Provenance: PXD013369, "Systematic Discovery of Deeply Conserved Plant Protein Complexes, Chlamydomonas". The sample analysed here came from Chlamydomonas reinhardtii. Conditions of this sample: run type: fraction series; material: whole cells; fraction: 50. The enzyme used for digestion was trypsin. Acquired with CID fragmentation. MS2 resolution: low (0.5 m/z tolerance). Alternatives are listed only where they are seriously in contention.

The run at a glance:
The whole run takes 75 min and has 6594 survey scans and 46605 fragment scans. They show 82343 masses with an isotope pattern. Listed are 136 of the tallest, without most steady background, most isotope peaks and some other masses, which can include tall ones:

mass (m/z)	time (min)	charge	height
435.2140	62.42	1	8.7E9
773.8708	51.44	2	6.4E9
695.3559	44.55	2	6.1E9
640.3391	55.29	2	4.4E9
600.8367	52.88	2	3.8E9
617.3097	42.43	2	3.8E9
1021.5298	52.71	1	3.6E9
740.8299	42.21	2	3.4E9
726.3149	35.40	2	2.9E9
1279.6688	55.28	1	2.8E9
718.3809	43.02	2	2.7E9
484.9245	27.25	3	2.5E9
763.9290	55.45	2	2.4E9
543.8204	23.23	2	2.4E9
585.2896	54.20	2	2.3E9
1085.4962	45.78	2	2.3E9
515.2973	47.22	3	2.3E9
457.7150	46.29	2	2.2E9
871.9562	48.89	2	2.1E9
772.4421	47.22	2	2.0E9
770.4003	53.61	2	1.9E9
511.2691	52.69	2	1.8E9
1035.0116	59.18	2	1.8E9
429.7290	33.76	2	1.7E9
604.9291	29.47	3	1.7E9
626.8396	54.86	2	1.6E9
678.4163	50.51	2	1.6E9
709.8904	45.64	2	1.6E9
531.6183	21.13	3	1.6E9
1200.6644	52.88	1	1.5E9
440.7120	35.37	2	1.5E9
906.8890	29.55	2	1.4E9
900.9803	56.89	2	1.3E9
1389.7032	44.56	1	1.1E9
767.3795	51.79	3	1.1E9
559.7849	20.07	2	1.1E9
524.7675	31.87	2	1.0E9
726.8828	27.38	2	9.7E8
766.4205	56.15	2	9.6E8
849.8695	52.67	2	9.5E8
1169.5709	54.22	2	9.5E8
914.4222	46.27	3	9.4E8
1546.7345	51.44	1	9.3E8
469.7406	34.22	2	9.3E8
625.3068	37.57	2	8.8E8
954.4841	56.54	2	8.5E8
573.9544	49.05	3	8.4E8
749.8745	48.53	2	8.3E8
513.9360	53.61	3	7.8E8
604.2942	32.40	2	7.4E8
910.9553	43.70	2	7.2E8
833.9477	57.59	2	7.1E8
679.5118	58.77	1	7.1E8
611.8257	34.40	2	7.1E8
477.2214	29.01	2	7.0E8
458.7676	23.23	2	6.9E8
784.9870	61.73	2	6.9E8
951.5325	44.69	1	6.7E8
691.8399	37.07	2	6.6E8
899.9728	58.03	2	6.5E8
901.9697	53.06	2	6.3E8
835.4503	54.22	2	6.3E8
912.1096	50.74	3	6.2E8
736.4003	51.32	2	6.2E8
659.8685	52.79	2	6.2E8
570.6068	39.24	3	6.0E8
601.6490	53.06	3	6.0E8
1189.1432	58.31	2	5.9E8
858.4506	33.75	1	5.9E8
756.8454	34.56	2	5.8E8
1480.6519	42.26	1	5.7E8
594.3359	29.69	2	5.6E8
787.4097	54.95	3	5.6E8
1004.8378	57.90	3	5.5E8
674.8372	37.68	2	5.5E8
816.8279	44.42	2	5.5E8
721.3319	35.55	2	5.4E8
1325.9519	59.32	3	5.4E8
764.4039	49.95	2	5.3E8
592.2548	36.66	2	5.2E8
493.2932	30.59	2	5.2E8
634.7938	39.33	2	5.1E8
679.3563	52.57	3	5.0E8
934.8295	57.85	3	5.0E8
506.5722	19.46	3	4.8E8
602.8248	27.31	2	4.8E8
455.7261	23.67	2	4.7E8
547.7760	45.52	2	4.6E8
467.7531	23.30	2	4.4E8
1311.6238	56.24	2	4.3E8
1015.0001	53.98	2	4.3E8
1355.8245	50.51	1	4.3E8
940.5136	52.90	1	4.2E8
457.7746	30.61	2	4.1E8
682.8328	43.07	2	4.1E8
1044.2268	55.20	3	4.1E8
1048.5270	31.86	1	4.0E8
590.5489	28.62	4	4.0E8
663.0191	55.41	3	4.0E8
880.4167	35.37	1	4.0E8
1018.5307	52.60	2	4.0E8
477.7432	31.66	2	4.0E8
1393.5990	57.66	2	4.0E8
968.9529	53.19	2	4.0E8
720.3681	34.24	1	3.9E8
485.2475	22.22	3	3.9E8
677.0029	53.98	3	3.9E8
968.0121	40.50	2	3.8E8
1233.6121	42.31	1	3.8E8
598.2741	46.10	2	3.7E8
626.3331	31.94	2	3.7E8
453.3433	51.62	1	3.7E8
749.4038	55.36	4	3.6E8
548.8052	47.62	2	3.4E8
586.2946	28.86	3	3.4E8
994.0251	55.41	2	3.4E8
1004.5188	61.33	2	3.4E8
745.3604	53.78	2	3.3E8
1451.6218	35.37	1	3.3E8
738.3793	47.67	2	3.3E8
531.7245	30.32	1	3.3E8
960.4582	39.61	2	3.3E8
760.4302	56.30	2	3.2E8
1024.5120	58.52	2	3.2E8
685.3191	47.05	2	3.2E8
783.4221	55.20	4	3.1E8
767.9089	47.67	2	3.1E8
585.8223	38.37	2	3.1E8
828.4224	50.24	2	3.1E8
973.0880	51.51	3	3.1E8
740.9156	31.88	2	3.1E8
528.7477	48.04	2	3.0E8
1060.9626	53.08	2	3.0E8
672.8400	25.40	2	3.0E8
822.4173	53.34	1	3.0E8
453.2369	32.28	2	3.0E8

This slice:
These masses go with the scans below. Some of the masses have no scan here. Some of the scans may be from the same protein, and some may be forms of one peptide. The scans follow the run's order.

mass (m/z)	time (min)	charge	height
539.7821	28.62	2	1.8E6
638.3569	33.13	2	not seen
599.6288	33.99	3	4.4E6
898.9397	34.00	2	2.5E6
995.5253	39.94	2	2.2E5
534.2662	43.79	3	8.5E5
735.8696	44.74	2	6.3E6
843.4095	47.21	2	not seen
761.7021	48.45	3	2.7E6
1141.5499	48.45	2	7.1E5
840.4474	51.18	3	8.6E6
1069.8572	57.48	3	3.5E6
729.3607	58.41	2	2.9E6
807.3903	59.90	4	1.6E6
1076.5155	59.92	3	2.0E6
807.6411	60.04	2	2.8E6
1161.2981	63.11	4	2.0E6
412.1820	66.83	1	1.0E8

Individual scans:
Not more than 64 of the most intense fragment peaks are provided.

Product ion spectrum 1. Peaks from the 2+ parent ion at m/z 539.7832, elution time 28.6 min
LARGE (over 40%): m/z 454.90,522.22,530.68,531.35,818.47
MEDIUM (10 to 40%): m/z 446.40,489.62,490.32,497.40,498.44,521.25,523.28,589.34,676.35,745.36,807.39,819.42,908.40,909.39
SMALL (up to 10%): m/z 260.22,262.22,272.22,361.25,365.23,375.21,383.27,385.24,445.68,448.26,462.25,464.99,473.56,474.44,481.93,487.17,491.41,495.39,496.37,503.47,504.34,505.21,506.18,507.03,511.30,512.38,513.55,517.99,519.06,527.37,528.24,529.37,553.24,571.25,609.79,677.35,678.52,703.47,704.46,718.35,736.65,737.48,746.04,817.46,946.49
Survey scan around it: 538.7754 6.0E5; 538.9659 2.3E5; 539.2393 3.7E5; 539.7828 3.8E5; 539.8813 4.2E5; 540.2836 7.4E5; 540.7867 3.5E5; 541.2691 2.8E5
Match: AVTMSVEVSR (99%)
Peak labels: prec-H2O^2+ = 530.68; y8^2+ = 454.90; y8 = 908.40; y4 = 490.32; y6 = 676.35; y5 or b6 = 589.34; y8 13C = 909.39; y7 = 807.39; y6 13C = 677.35; a4 = 375.21; y3 = 361.25; b8 = 817.46; y2 = 262.22; b4-H2O = 385.24; y4 13C = 491.41; b3 = 272.22; b7 = 718.35; a5 = 462.25

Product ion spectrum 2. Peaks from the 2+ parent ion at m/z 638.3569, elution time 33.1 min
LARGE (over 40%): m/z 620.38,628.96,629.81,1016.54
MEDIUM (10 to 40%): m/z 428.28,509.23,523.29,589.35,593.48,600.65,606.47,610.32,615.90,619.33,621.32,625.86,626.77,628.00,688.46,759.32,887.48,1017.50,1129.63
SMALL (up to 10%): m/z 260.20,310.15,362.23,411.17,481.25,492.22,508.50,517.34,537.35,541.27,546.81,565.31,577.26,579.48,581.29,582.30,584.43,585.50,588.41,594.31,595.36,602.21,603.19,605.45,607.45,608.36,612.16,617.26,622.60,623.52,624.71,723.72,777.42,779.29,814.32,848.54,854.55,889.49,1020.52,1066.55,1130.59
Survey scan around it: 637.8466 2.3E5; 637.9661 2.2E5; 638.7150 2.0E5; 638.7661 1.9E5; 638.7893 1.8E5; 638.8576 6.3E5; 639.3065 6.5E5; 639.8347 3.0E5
Match: VRGDLFAQEIK (95%)
Peak labels: prec-H2O^2+ = 628.96; b9 = 1016.54; b10 = 1129.63; b9 13C = 1017.50; b5-H2O = 523.29; b8 = 887.48; b6 = 688.46; b7 = 759.32; b4 = 428.28; y7 = 848.54; y5 = 588.41; b10 13C = 1130.59; b4-NH3 = 411.17; y9 = 1020.52; y4 = 517.34; y2 = 260.20; b5 = 541.27

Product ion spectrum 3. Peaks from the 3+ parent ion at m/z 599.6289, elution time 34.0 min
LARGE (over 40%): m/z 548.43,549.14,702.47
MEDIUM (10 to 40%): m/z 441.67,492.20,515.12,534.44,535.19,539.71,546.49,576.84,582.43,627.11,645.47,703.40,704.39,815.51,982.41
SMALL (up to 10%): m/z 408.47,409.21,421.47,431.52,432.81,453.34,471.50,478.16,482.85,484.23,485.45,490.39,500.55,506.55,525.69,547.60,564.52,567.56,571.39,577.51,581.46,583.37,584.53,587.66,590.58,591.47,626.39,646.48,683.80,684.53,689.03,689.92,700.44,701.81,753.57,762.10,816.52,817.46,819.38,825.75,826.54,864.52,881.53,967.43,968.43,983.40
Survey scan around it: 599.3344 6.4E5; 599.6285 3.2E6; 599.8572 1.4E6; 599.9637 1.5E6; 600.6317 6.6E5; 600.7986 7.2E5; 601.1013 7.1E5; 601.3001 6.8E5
Match: YKEPGEDYIGVDGVQK (99%)
Peak labels: y7 = 702.47; b9^2+ = 548.43; y7 13C = 703.40; b8^2+ = 492.20; y5 = 546.49; b8 = 982.41; y6 = 645.47; y8 = 815.51; b10^2+ = 576.84; y8^2+ = 408.47; b11^2+ = 626.39; b8 13C = 983.40; y13^2+ = 689.03; y8 13C = 816.52; y6 13C = 646.48; b7 = 819.38

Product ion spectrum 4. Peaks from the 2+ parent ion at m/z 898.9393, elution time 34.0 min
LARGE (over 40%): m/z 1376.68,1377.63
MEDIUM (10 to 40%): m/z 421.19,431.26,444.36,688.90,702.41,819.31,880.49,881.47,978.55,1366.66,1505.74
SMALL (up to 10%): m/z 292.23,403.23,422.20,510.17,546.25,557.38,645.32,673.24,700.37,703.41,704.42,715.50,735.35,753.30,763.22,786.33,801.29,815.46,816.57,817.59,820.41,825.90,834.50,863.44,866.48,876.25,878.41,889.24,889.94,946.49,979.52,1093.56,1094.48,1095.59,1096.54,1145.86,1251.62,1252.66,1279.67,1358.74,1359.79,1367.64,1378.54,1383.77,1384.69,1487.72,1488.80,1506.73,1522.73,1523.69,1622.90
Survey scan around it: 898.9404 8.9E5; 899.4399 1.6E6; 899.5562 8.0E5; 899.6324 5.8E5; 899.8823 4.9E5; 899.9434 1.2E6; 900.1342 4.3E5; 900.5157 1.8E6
The same neutral mass as scan 3, in a different charge state and at about the same time. The peaks in common include scan 3's b7, y5, y6, y7, y8 and y13^2+.
Match: YKEPGEDYIGVDGVQK (99%)
Peak labels: y13 = 1376.68; y13 13C = 1377.63; b3 = 421.19; y7 = 702.41; y14 = 1505.74; b12 = 1366.66; y9 = 978.55; y13^2+ = 688.90; y4 = 431.26; b7 = 819.31; y14 13C = 1506.73; y10 = 1093.56; b9 = 1095.59; b12 13C = 1367.64; y8 = 815.46; b11 = 1251.62; b2 = 292.23; prec-H2O^2+ = 889.94; y9 13C = 979.52; y5 = 546.25; b14 = 1522.73; y14-H2O = 1487.72; y12 = 1279.67; y13-H2O = 1358.74; y7 13C = 703.41; y8 13C = 816.57; b3-H2O = 403.23; y13-H2O 13C = 1359.79; y10 13C = 1094.48; b14 13C = 1523.69; b3 13C = 422.20; b9 13C = 1096.54; b11 13C = 1252.66; b7 13C = 820.41; b5-H2O = 557.38; y6 = 645.32; b7-H2O = 801.29

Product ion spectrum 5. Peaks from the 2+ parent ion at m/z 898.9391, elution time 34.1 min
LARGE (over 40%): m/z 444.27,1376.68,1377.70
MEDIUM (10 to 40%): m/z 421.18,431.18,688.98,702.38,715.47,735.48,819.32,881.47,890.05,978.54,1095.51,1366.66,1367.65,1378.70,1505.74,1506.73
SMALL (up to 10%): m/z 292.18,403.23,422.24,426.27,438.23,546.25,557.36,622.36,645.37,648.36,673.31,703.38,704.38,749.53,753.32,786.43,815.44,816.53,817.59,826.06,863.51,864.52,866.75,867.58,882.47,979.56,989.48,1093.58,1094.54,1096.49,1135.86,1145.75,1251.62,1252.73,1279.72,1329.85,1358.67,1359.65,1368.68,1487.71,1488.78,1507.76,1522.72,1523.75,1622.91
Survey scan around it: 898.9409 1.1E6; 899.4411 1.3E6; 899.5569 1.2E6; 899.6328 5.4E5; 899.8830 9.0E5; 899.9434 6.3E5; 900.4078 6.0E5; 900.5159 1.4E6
Same precursor as scan 4 and at about the same time. Shared peaks include scan 4's y7, y8, y9, y10, y12, y13, y13^2+ and y14.
Match: YKEPGEDYIGVDGVQK (99%)
Peak labels: y13 = 1376.68; y13 13C = 1377.70; b3 = 421.18; y7 = 702.38; y14 = 1505.74; b12 = 1366.66; y9 = 978.54; b12 13C = 1367.65; y13^2+ = 688.98; y4 = 431.18; prec-H2O^2+ = 890.05; y14 13C = 1506.73; b9 = 1095.51; b7 = 819.32; y9 13C = 979.56; y10 = 1093.58; b11 = 1251.62; y7 13C = 703.38; y5 = 546.25; y10 13C = 1094.54; b9 13C = 1096.49; y8 = 815.44; b14 13C = 1523.75; b3 13C = 422.24; b14 = 1522.72; b11 13C = 1252.73; y14-H2O = 1487.71; b6 = 704.38; y13-H2O = 1358.67; b3-H2O = 403.23; b2 = 292.18; b5-H2O = 557.36; y12 = 1279.72; y6 = 645.37

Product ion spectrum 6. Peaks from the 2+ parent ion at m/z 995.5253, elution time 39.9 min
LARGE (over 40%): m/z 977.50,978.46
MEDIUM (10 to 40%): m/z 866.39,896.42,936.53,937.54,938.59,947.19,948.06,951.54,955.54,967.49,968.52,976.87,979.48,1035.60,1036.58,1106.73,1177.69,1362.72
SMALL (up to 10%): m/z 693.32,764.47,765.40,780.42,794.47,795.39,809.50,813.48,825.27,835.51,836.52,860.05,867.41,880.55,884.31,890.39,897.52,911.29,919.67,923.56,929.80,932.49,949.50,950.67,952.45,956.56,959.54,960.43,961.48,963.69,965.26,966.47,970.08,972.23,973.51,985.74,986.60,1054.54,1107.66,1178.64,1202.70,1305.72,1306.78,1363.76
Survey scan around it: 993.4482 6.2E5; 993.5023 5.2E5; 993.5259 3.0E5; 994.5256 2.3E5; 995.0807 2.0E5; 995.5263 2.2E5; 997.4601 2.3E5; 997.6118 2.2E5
Match: AVTVGAEGGAAAVTAAATTTTAK (99%)
Peak labels: y12 = 1106.73; y10 = 936.53; y11 = 1035.60; b11-H2O = 866.39; y13 = 1177.69; b12 = 955.54; y16 = 1362.72; y12 13C = 1107.66; prec-H2O^2+ = 986.60; y20^2+ = 860.05; y8 = 764.47; y9 = 835.51; b13 = 1054.54; y13 13C = 1178.64; b11-H2O 13C = 867.41; b12 13C = 956.56; y16 13C = 1363.76; b10-H2O = 795.39; y9 13C = 836.52; b10 = 813.48; y7 = 693.32; y15 13C = 1306.78; y15 = 1305.72; y8 13C = 765.40

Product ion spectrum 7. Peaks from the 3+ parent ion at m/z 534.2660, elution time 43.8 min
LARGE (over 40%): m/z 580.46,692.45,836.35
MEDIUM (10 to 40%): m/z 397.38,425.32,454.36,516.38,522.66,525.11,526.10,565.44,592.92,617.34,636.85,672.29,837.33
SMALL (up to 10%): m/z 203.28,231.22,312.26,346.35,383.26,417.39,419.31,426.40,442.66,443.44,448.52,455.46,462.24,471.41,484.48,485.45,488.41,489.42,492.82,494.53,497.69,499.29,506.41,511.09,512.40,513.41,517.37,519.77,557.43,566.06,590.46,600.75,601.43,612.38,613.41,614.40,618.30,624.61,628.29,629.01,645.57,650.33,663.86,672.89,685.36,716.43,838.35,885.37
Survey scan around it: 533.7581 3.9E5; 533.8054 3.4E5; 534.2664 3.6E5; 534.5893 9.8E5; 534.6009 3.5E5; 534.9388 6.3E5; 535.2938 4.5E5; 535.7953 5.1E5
Match: EAEAAAAAAEVEAAAQK (99%)
Peak labels: b5-H2O = 454.36; y12^2+ = 565.44; y6 = 617.34; b13^2+ = 592.92; y13^2+ = 600.75; y5 = 488.41; y4 = 417.39; b15^2+ = 663.86; b5-H2O 13C = 455.46; y3 = 346.35; b3-H2O = 312.26; b4-H2O = 383.26; y7 = 716.43; y10^2+ = 494.53; b8 = 685.36; b10 = 885.37; y6 13C = 618.30; y5 13C = 489.42

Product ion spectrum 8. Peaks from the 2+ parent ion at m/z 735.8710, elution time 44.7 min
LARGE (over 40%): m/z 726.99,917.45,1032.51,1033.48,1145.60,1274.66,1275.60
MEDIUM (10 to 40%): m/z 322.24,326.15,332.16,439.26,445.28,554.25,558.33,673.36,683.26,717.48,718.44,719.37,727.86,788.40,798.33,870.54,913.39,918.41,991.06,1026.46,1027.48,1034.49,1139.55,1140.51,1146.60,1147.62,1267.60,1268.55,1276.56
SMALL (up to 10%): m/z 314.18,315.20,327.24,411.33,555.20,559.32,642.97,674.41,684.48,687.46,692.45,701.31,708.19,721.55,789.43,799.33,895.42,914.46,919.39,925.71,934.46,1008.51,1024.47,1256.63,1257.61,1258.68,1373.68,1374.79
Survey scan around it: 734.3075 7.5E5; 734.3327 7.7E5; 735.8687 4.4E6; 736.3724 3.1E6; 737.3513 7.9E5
Match: PVEIDEDDLIQGK (99%)
Peak labels: y11 = 1274.66; y9 = 1032.51; y10 = 1145.60; y11 13C = 1275.60; prec-H2O^2+ = 726.99; y9 13C = 1033.48; y8 = 917.45; y10 13C = 1146.60; b3 = 326.15; b5 = 554.25; y8 13C = 918.41; y7 = 788.40; b10 = 1139.55; b4 = 439.26; y6 = 673.36; b11 = 1267.60; b9 = 1026.46; b8 = 913.39; y3 = 332.16; y5 = 558.33; b10 13C = 1140.51; b6 = 683.26; b11 13C = 1268.55; b7 = 798.33; y4 = 445.28; b9 13C = 1027.48; b8 13C = 914.46; a4 = 411.33; y7 13C = 789.43; b5 13C = 555.20; y6 13C = 674.41; y12 = 1373.68; y11-H2O = 1256.63; y3-NH3 = 315.20; y3-H2O = 314.18; y5 13C = 559.32; y12 13C = 1374.79; b7 13C = 799.33; b9-H2O = 1008.51; b8-H2O = 895.42; y12^2+ = 687.46

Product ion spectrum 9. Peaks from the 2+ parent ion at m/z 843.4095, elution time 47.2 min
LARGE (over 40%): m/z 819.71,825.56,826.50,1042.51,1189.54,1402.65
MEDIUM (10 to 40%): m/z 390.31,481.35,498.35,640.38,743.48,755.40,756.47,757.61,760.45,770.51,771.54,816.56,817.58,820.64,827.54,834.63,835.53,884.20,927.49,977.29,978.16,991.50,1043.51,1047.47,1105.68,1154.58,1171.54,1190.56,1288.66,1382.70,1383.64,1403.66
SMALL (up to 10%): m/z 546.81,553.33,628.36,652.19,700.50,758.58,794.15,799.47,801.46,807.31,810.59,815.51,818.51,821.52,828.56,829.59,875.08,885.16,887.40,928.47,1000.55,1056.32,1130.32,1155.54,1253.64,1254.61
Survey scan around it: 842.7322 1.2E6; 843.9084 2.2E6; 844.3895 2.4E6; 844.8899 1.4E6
Match: FREVYSFAYNFSR (90%)
Peak labels: prec-H2O^2+ = 834.63; y9 = 1154.58; y8 = 991.50; y11 = 1382.70; y11 13C = 1383.64; y9 13C = 1155.54; b8 = 1000.55; y10 = 1253.64; y7-NH3 = 887.40; y10 13C = 1254.61

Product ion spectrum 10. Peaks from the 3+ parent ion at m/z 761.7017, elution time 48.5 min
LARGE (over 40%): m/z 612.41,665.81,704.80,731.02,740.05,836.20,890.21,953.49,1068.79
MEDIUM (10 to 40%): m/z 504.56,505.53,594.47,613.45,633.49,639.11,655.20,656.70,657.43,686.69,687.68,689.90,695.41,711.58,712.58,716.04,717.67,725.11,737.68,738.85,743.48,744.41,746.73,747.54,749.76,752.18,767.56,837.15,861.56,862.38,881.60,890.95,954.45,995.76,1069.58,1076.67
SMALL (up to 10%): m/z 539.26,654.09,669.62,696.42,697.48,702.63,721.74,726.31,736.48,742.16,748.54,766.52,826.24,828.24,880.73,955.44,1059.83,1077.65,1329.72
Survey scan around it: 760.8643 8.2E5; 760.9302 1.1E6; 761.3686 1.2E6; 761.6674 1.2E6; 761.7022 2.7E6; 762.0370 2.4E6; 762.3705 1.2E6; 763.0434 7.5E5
Match: HC(+57.02)AAATPPFPEEINNEPLFK selected as M+1 (90%)
Peak labels: y11^2+ = 665.81; b16^2+ = 890.21; y14^2+ = 836.20; b19^2+ = 1068.79; b9 = 953.49; b6 = 612.41; y4 = 504.56; b9 13C = 954.45; y7 = 861.56; y6 = 747.54; b13^2+ = 711.58; b12^2+ = 655.20; b6 13C = 613.45; y5 = 633.49; y7 13C = 862.38; y4 13C = 505.53; b13-H2O^2+ = 702.63; y11 = 1329.72; y6 13C = 748.54

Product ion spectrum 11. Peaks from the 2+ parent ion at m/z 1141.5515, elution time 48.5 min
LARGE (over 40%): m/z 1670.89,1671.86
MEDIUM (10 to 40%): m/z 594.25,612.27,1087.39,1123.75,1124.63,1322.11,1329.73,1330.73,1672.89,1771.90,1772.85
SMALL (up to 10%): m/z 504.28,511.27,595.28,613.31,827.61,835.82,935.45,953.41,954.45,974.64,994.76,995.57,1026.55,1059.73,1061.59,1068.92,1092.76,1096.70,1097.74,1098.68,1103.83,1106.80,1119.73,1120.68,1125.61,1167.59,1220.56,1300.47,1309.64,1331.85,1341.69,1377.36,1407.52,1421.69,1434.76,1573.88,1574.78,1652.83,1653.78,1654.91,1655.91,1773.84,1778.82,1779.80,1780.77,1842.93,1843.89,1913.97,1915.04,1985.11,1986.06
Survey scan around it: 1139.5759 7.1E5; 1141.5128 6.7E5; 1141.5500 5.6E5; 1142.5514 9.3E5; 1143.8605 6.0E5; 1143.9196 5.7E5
Match: HC(+57.02)AAATPPFPEEINNEPLFK (99%)
Peak labels: y14 = 1670.89; y14 13C = 1671.86; b6 = 612.27; y11 = 1329.73; b6-H2O = 594.25; y15 = 1771.90; y11 13C = 1330.73; y15 13C = 1772.85; b16 13C = 1779.80; b9 = 953.41; y14-NH3 13C = 1654.91; b16 = 1778.82; y13 = 1573.88; y14-NH3 = 1653.78; y4 = 504.28; b5 = 511.27; y13 13C = 1574.78; y18 = 1985.11; y16 13C = 1843.89; b9-H2O = 935.45; b6 13C = 613.31; y17 = 1913.97; b9 13C = 954.45; b13 = 1421.69; y18 13C = 1986.06; y16 = 1842.93; y17 13C = 1915.04; y14-H2O = 1652.83; y8 = 974.64

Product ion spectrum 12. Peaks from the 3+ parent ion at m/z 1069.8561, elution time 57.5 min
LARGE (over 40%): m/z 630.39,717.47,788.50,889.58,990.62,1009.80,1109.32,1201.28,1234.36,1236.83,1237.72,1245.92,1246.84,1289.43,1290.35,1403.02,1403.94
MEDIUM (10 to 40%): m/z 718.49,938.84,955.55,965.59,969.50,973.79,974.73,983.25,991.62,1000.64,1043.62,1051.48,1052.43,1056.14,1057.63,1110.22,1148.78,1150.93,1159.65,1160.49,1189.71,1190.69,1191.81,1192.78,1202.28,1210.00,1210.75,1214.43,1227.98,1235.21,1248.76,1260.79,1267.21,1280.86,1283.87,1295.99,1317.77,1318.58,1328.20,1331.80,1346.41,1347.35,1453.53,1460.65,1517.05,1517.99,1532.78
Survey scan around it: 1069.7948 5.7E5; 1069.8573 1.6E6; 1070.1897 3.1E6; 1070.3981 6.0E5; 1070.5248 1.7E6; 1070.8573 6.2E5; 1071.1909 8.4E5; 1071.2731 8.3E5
Match: NAGWGVEAAIDHFYSSGLAAQATTASGGLDLR selected as M+1 (85%) / none of these (15%)
Peak labels: b29^2+ = 1403.02; b22^2+ = 1109.32; b26^2+ = 1289.43; b25^2+ = 1245.92; y7 = 717.47; y10 = 990.62; y6 = 630.39; y8 = 788.50; b20^2+ = 1009.80; y9 = 889.58; y10 13C = 991.62; b31^2+ = 1517.05; y13 = 1260.79; y12 = 1189.71; b27^2+ = 1317.77; b18^2+ = 938.84; y12 13C = 1190.69; b30^2+ = 1460.65; y11-H2O = 1043.62; y7 13C = 718.49; b24^2+ = 1210.00; b23^2+ = 1159.65; b10 = 969.50; b20-H2O^2+ = 1000.64; y14 = 1331.80; b28^2+ = 1346.41

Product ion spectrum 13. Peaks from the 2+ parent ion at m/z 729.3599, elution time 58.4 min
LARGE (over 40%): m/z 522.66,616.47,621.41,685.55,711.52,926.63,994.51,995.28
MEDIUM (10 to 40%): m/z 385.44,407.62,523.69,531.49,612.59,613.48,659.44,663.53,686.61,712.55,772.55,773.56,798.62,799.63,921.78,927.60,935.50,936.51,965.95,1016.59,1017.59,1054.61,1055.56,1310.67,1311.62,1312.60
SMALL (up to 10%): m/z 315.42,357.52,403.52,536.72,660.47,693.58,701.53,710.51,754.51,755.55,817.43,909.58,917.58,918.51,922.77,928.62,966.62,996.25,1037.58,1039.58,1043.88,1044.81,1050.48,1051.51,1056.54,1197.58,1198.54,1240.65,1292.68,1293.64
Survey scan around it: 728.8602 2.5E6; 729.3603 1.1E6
Match: DTWQQLYDFIK selected as M+1 (99%)
Peak labels: y5 = 685.55; y7 = 926.63; y4 = 522.66; y6 = 798.62; y8 = 1054.61; b10 = 1310.67; b6 = 772.55; y7 13C = 927.60; b7 = 935.50; y5 13C = 686.61; y8 13C = 1055.56; y6 13C = 799.63; b3-H2O = 385.44; b6 13C = 773.56; b7 13C = 936.51; y4 13C = 523.69; b5 = 659.44; y3 = 407.62; b4 = 531.49; b9 = 1197.58; b7-H2O = 917.58; y7-NH3 = 909.58; y8-NH3 = 1037.58; b10-H2O = 1292.68; b9 13C = 1198.54; b8 = 1050.48; b6-H2O = 754.51; b5 13C = 660.47; b3 = 403.52; b8 13C = 1051.51; y9 = 1240.65

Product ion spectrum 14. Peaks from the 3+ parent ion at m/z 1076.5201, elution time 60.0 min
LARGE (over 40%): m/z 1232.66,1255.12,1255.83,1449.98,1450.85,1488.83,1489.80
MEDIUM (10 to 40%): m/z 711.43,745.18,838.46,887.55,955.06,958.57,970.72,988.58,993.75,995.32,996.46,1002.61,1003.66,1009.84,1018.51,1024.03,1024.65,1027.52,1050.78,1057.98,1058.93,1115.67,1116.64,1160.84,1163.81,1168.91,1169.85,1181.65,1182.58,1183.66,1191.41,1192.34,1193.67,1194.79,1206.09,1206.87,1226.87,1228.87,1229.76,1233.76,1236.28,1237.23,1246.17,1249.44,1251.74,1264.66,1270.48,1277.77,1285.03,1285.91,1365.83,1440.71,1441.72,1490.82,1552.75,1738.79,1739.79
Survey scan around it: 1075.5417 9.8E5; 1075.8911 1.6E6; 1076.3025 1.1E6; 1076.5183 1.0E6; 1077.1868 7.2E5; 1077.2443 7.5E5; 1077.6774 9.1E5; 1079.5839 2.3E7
Match: TVKPDFSNFDENSAWPYLLDEFVDHIK selected as M+1 (90%)
Peak labels: y24^2+ = 1449.98; y12 = 1488.83; y12 13C = 1489.80; y12^2+ = 745.18; y7 = 887.55; b15 = 1738.79; y8 = 1002.61; y25^3+ = 1009.84; y10 = 1228.87; y21^2+ = 1270.48; y9 = 1115.67; y20^2+ = 1226.87; b15 13C = 1739.79; b14 = 1552.75; y10 13C = 1229.76; y8 13C = 1003.66; y9 13C = 1116.64; b9-H2O = 1018.51

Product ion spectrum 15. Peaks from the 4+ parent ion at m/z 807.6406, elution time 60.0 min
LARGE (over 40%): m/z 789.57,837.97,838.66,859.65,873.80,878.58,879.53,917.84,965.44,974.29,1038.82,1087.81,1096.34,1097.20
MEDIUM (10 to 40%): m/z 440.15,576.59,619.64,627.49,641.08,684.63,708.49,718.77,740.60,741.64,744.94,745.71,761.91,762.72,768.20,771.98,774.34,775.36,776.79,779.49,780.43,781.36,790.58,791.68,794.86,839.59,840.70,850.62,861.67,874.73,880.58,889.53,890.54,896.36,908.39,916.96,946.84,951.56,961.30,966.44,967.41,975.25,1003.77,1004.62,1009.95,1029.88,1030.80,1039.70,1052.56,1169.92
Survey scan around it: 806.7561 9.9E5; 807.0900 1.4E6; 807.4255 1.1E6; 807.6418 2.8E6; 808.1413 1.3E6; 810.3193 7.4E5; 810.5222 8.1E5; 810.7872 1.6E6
Match: TVKPDFSNFDENSAWPYLLDEFVDHIK selected as M+1 (90%)
Peak labels: y18^2+ = 1096.34; y16^2+ = 974.29; y14^2+ = 873.80; y13^2+ = 837.97; y17^2+ = 1038.82; y12^2+ = 744.94; b13^2+ = 741.64; b8 = 889.53; y15^2+ = 916.96; b7 = 775.36; b8 13C = 890.54; y22^3+ = 896.36; b11^2+ = 641.08; b14^2+ = 776.79

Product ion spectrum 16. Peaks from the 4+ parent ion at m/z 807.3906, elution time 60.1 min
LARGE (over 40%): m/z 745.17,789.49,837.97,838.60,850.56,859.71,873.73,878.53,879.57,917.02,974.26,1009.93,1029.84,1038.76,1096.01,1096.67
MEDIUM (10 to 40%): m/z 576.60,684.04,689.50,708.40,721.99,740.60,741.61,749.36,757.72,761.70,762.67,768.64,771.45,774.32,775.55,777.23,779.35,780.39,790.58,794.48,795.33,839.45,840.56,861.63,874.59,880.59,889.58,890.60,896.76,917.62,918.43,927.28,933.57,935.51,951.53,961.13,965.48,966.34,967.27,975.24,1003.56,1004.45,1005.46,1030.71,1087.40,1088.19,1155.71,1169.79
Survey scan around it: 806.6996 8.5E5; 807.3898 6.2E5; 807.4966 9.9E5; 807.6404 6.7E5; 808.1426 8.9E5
Match: TVKPDFSNFDENSAWPYLLDEFVDHIK (90%)
Peak labels: y14^2+ = 873.73; y16^2+ = 974.26; y13^2+ = 837.97; y17^2+ = 1038.76; y18^2+ = 1096.01; y15^2+ = 917.02; b8 = 889.58; b13^2+ = 741.61; b14^2+ = 777.23; b7 = 775.55; b8 13C = 890.60; y19^2+ = 1169.79

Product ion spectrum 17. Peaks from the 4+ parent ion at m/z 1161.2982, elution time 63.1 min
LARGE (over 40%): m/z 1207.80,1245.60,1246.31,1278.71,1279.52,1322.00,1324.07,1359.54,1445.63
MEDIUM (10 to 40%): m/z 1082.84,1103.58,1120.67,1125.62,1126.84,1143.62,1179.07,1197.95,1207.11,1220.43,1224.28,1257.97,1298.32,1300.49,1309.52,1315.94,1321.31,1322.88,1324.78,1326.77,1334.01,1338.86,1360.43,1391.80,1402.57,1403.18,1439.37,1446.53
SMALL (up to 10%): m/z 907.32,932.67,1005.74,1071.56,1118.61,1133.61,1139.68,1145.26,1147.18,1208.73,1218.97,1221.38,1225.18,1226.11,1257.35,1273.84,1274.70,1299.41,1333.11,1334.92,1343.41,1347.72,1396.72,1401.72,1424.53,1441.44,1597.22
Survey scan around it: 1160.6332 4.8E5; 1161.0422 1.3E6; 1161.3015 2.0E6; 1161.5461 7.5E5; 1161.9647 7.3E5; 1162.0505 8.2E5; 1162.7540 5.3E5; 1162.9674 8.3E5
Match: FC(+57.02)EELEVDPTDIVVLVVSHYMNAAVM(+15.99)C(+57.02)EYSKDEFTSGLVK selected as M+2 (15%) / FC(+57.02)EELEVDPTDIVVLVVSHYM(+15.99)NAAVMC(+57.02)EYSKDEFTSGLVK selected as M+2 (15%) / none of these (70%)
The doubt is over which residue is modified.
Peak labels under the best match: y34^3+ = 1278.71; y33^3+ = 1245.60; y32^3+ = 1207.11; b10 = 1220.43; y24^2+ = 1391.80; y25^2+ = 1441.44; b7 = 907.32; b10 13C = 1221.38

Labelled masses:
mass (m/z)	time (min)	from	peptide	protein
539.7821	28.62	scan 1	AVTMSVEVSR	FAD-binding FR-type domain-containing protein (A0A2K3E568)
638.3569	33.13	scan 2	VRGDLFAQEIK	FAD-binding FR-type domain-containing protein (A0A2K3E568)
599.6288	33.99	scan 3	YKEPGEDYIGVDGVQK	Defective in cullin neddylation protein (A0A2K3D2D4)
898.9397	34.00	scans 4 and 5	YKEPGEDYIGVDGVQK	Defective in cullin neddylation protein (A0A2K3D2D4)
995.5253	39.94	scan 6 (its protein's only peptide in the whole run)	AVTVGAEGGAAAVTAAATTTTAK	RAP domain-containing protein (A0A2K3CWP7) (rests on one peptide)
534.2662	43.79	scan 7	EAEAAAAAAEVEAAAQK	FAD-binding FR-type domain-containing protein (A0A2K3E568)
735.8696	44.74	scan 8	PVEIDEDDLIQGK	FAD-binding FR-type domain-containing protein (A0A2K3E568)
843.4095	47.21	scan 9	FREVYSFAYNFSR	Defective in cullin neddylation protein (A0A2K3D2D4)
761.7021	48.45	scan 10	HC(+57.02)AAATPPFPEEINNEPLFK selected as M+1	FAD-binding FR-type domain-containing protein (A0A2K3E568)
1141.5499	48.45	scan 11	HC(+57.02)AAATPPFPEEINNEPLFK	FAD-binding FR-type domain-containing protein (A0A2K3E568)
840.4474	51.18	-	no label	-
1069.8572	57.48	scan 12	NAGWGVEAAIDHFYSSGLAAQATTASGGLDLR selected as M+1	Defective in cullin neddylation protein (A0A2K3D2D4)
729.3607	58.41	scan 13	DTWQQLYDFIK selected as M+1	Defective in cullin neddylation protein (A0A2K3D2D4)
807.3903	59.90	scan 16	TVKPDFSNFDENSAWPYLLDEFVDHIK	Defective in cullin neddylation protein (A0A2K3D2D4)
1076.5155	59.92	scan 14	TVKPDFSNFDENSAWPYLLDEFVDHIK selected as M+1	Defective in cullin neddylation protein (A0A2K3D2D4)
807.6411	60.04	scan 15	TVKPDFSNFDENSAWPYLLDEFVDHIK selected as M+1	Defective in cullin neddylation protein (A0A2K3D2D4)
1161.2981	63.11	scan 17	FC(+57.02)EELEVDPTDIVVLVVSHYMNAAVM(+15.99)C(+57.02)EYSKDEFTSGLVK selected as M+2 (only a guess)	Defective in cullin neddylation protein (A0A2K3D2D4), if the peptide is right
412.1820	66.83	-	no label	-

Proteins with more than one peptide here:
- Scans 1, 2, 7, 8, 10 and 11: 5 peptides of FAD-binding FR-type domain-containing protein (CHLRE_01g005950v5, A0A2K3E568). These scans cover residues 55-67, 102-111, 138-168 and 380-396 of its 441 residues.
- Scans 3, 4, 5, 9, 12, 13, 14, 15 and 16: 5 peptides of Defective in cullin neddylation protein (CHLRE_12g487400v5, A0A2K3D2D4). These scans cover residues 36-67, 76-91, 157-169 and 218-255 of its 261 residues. Scan 17 may belong here too.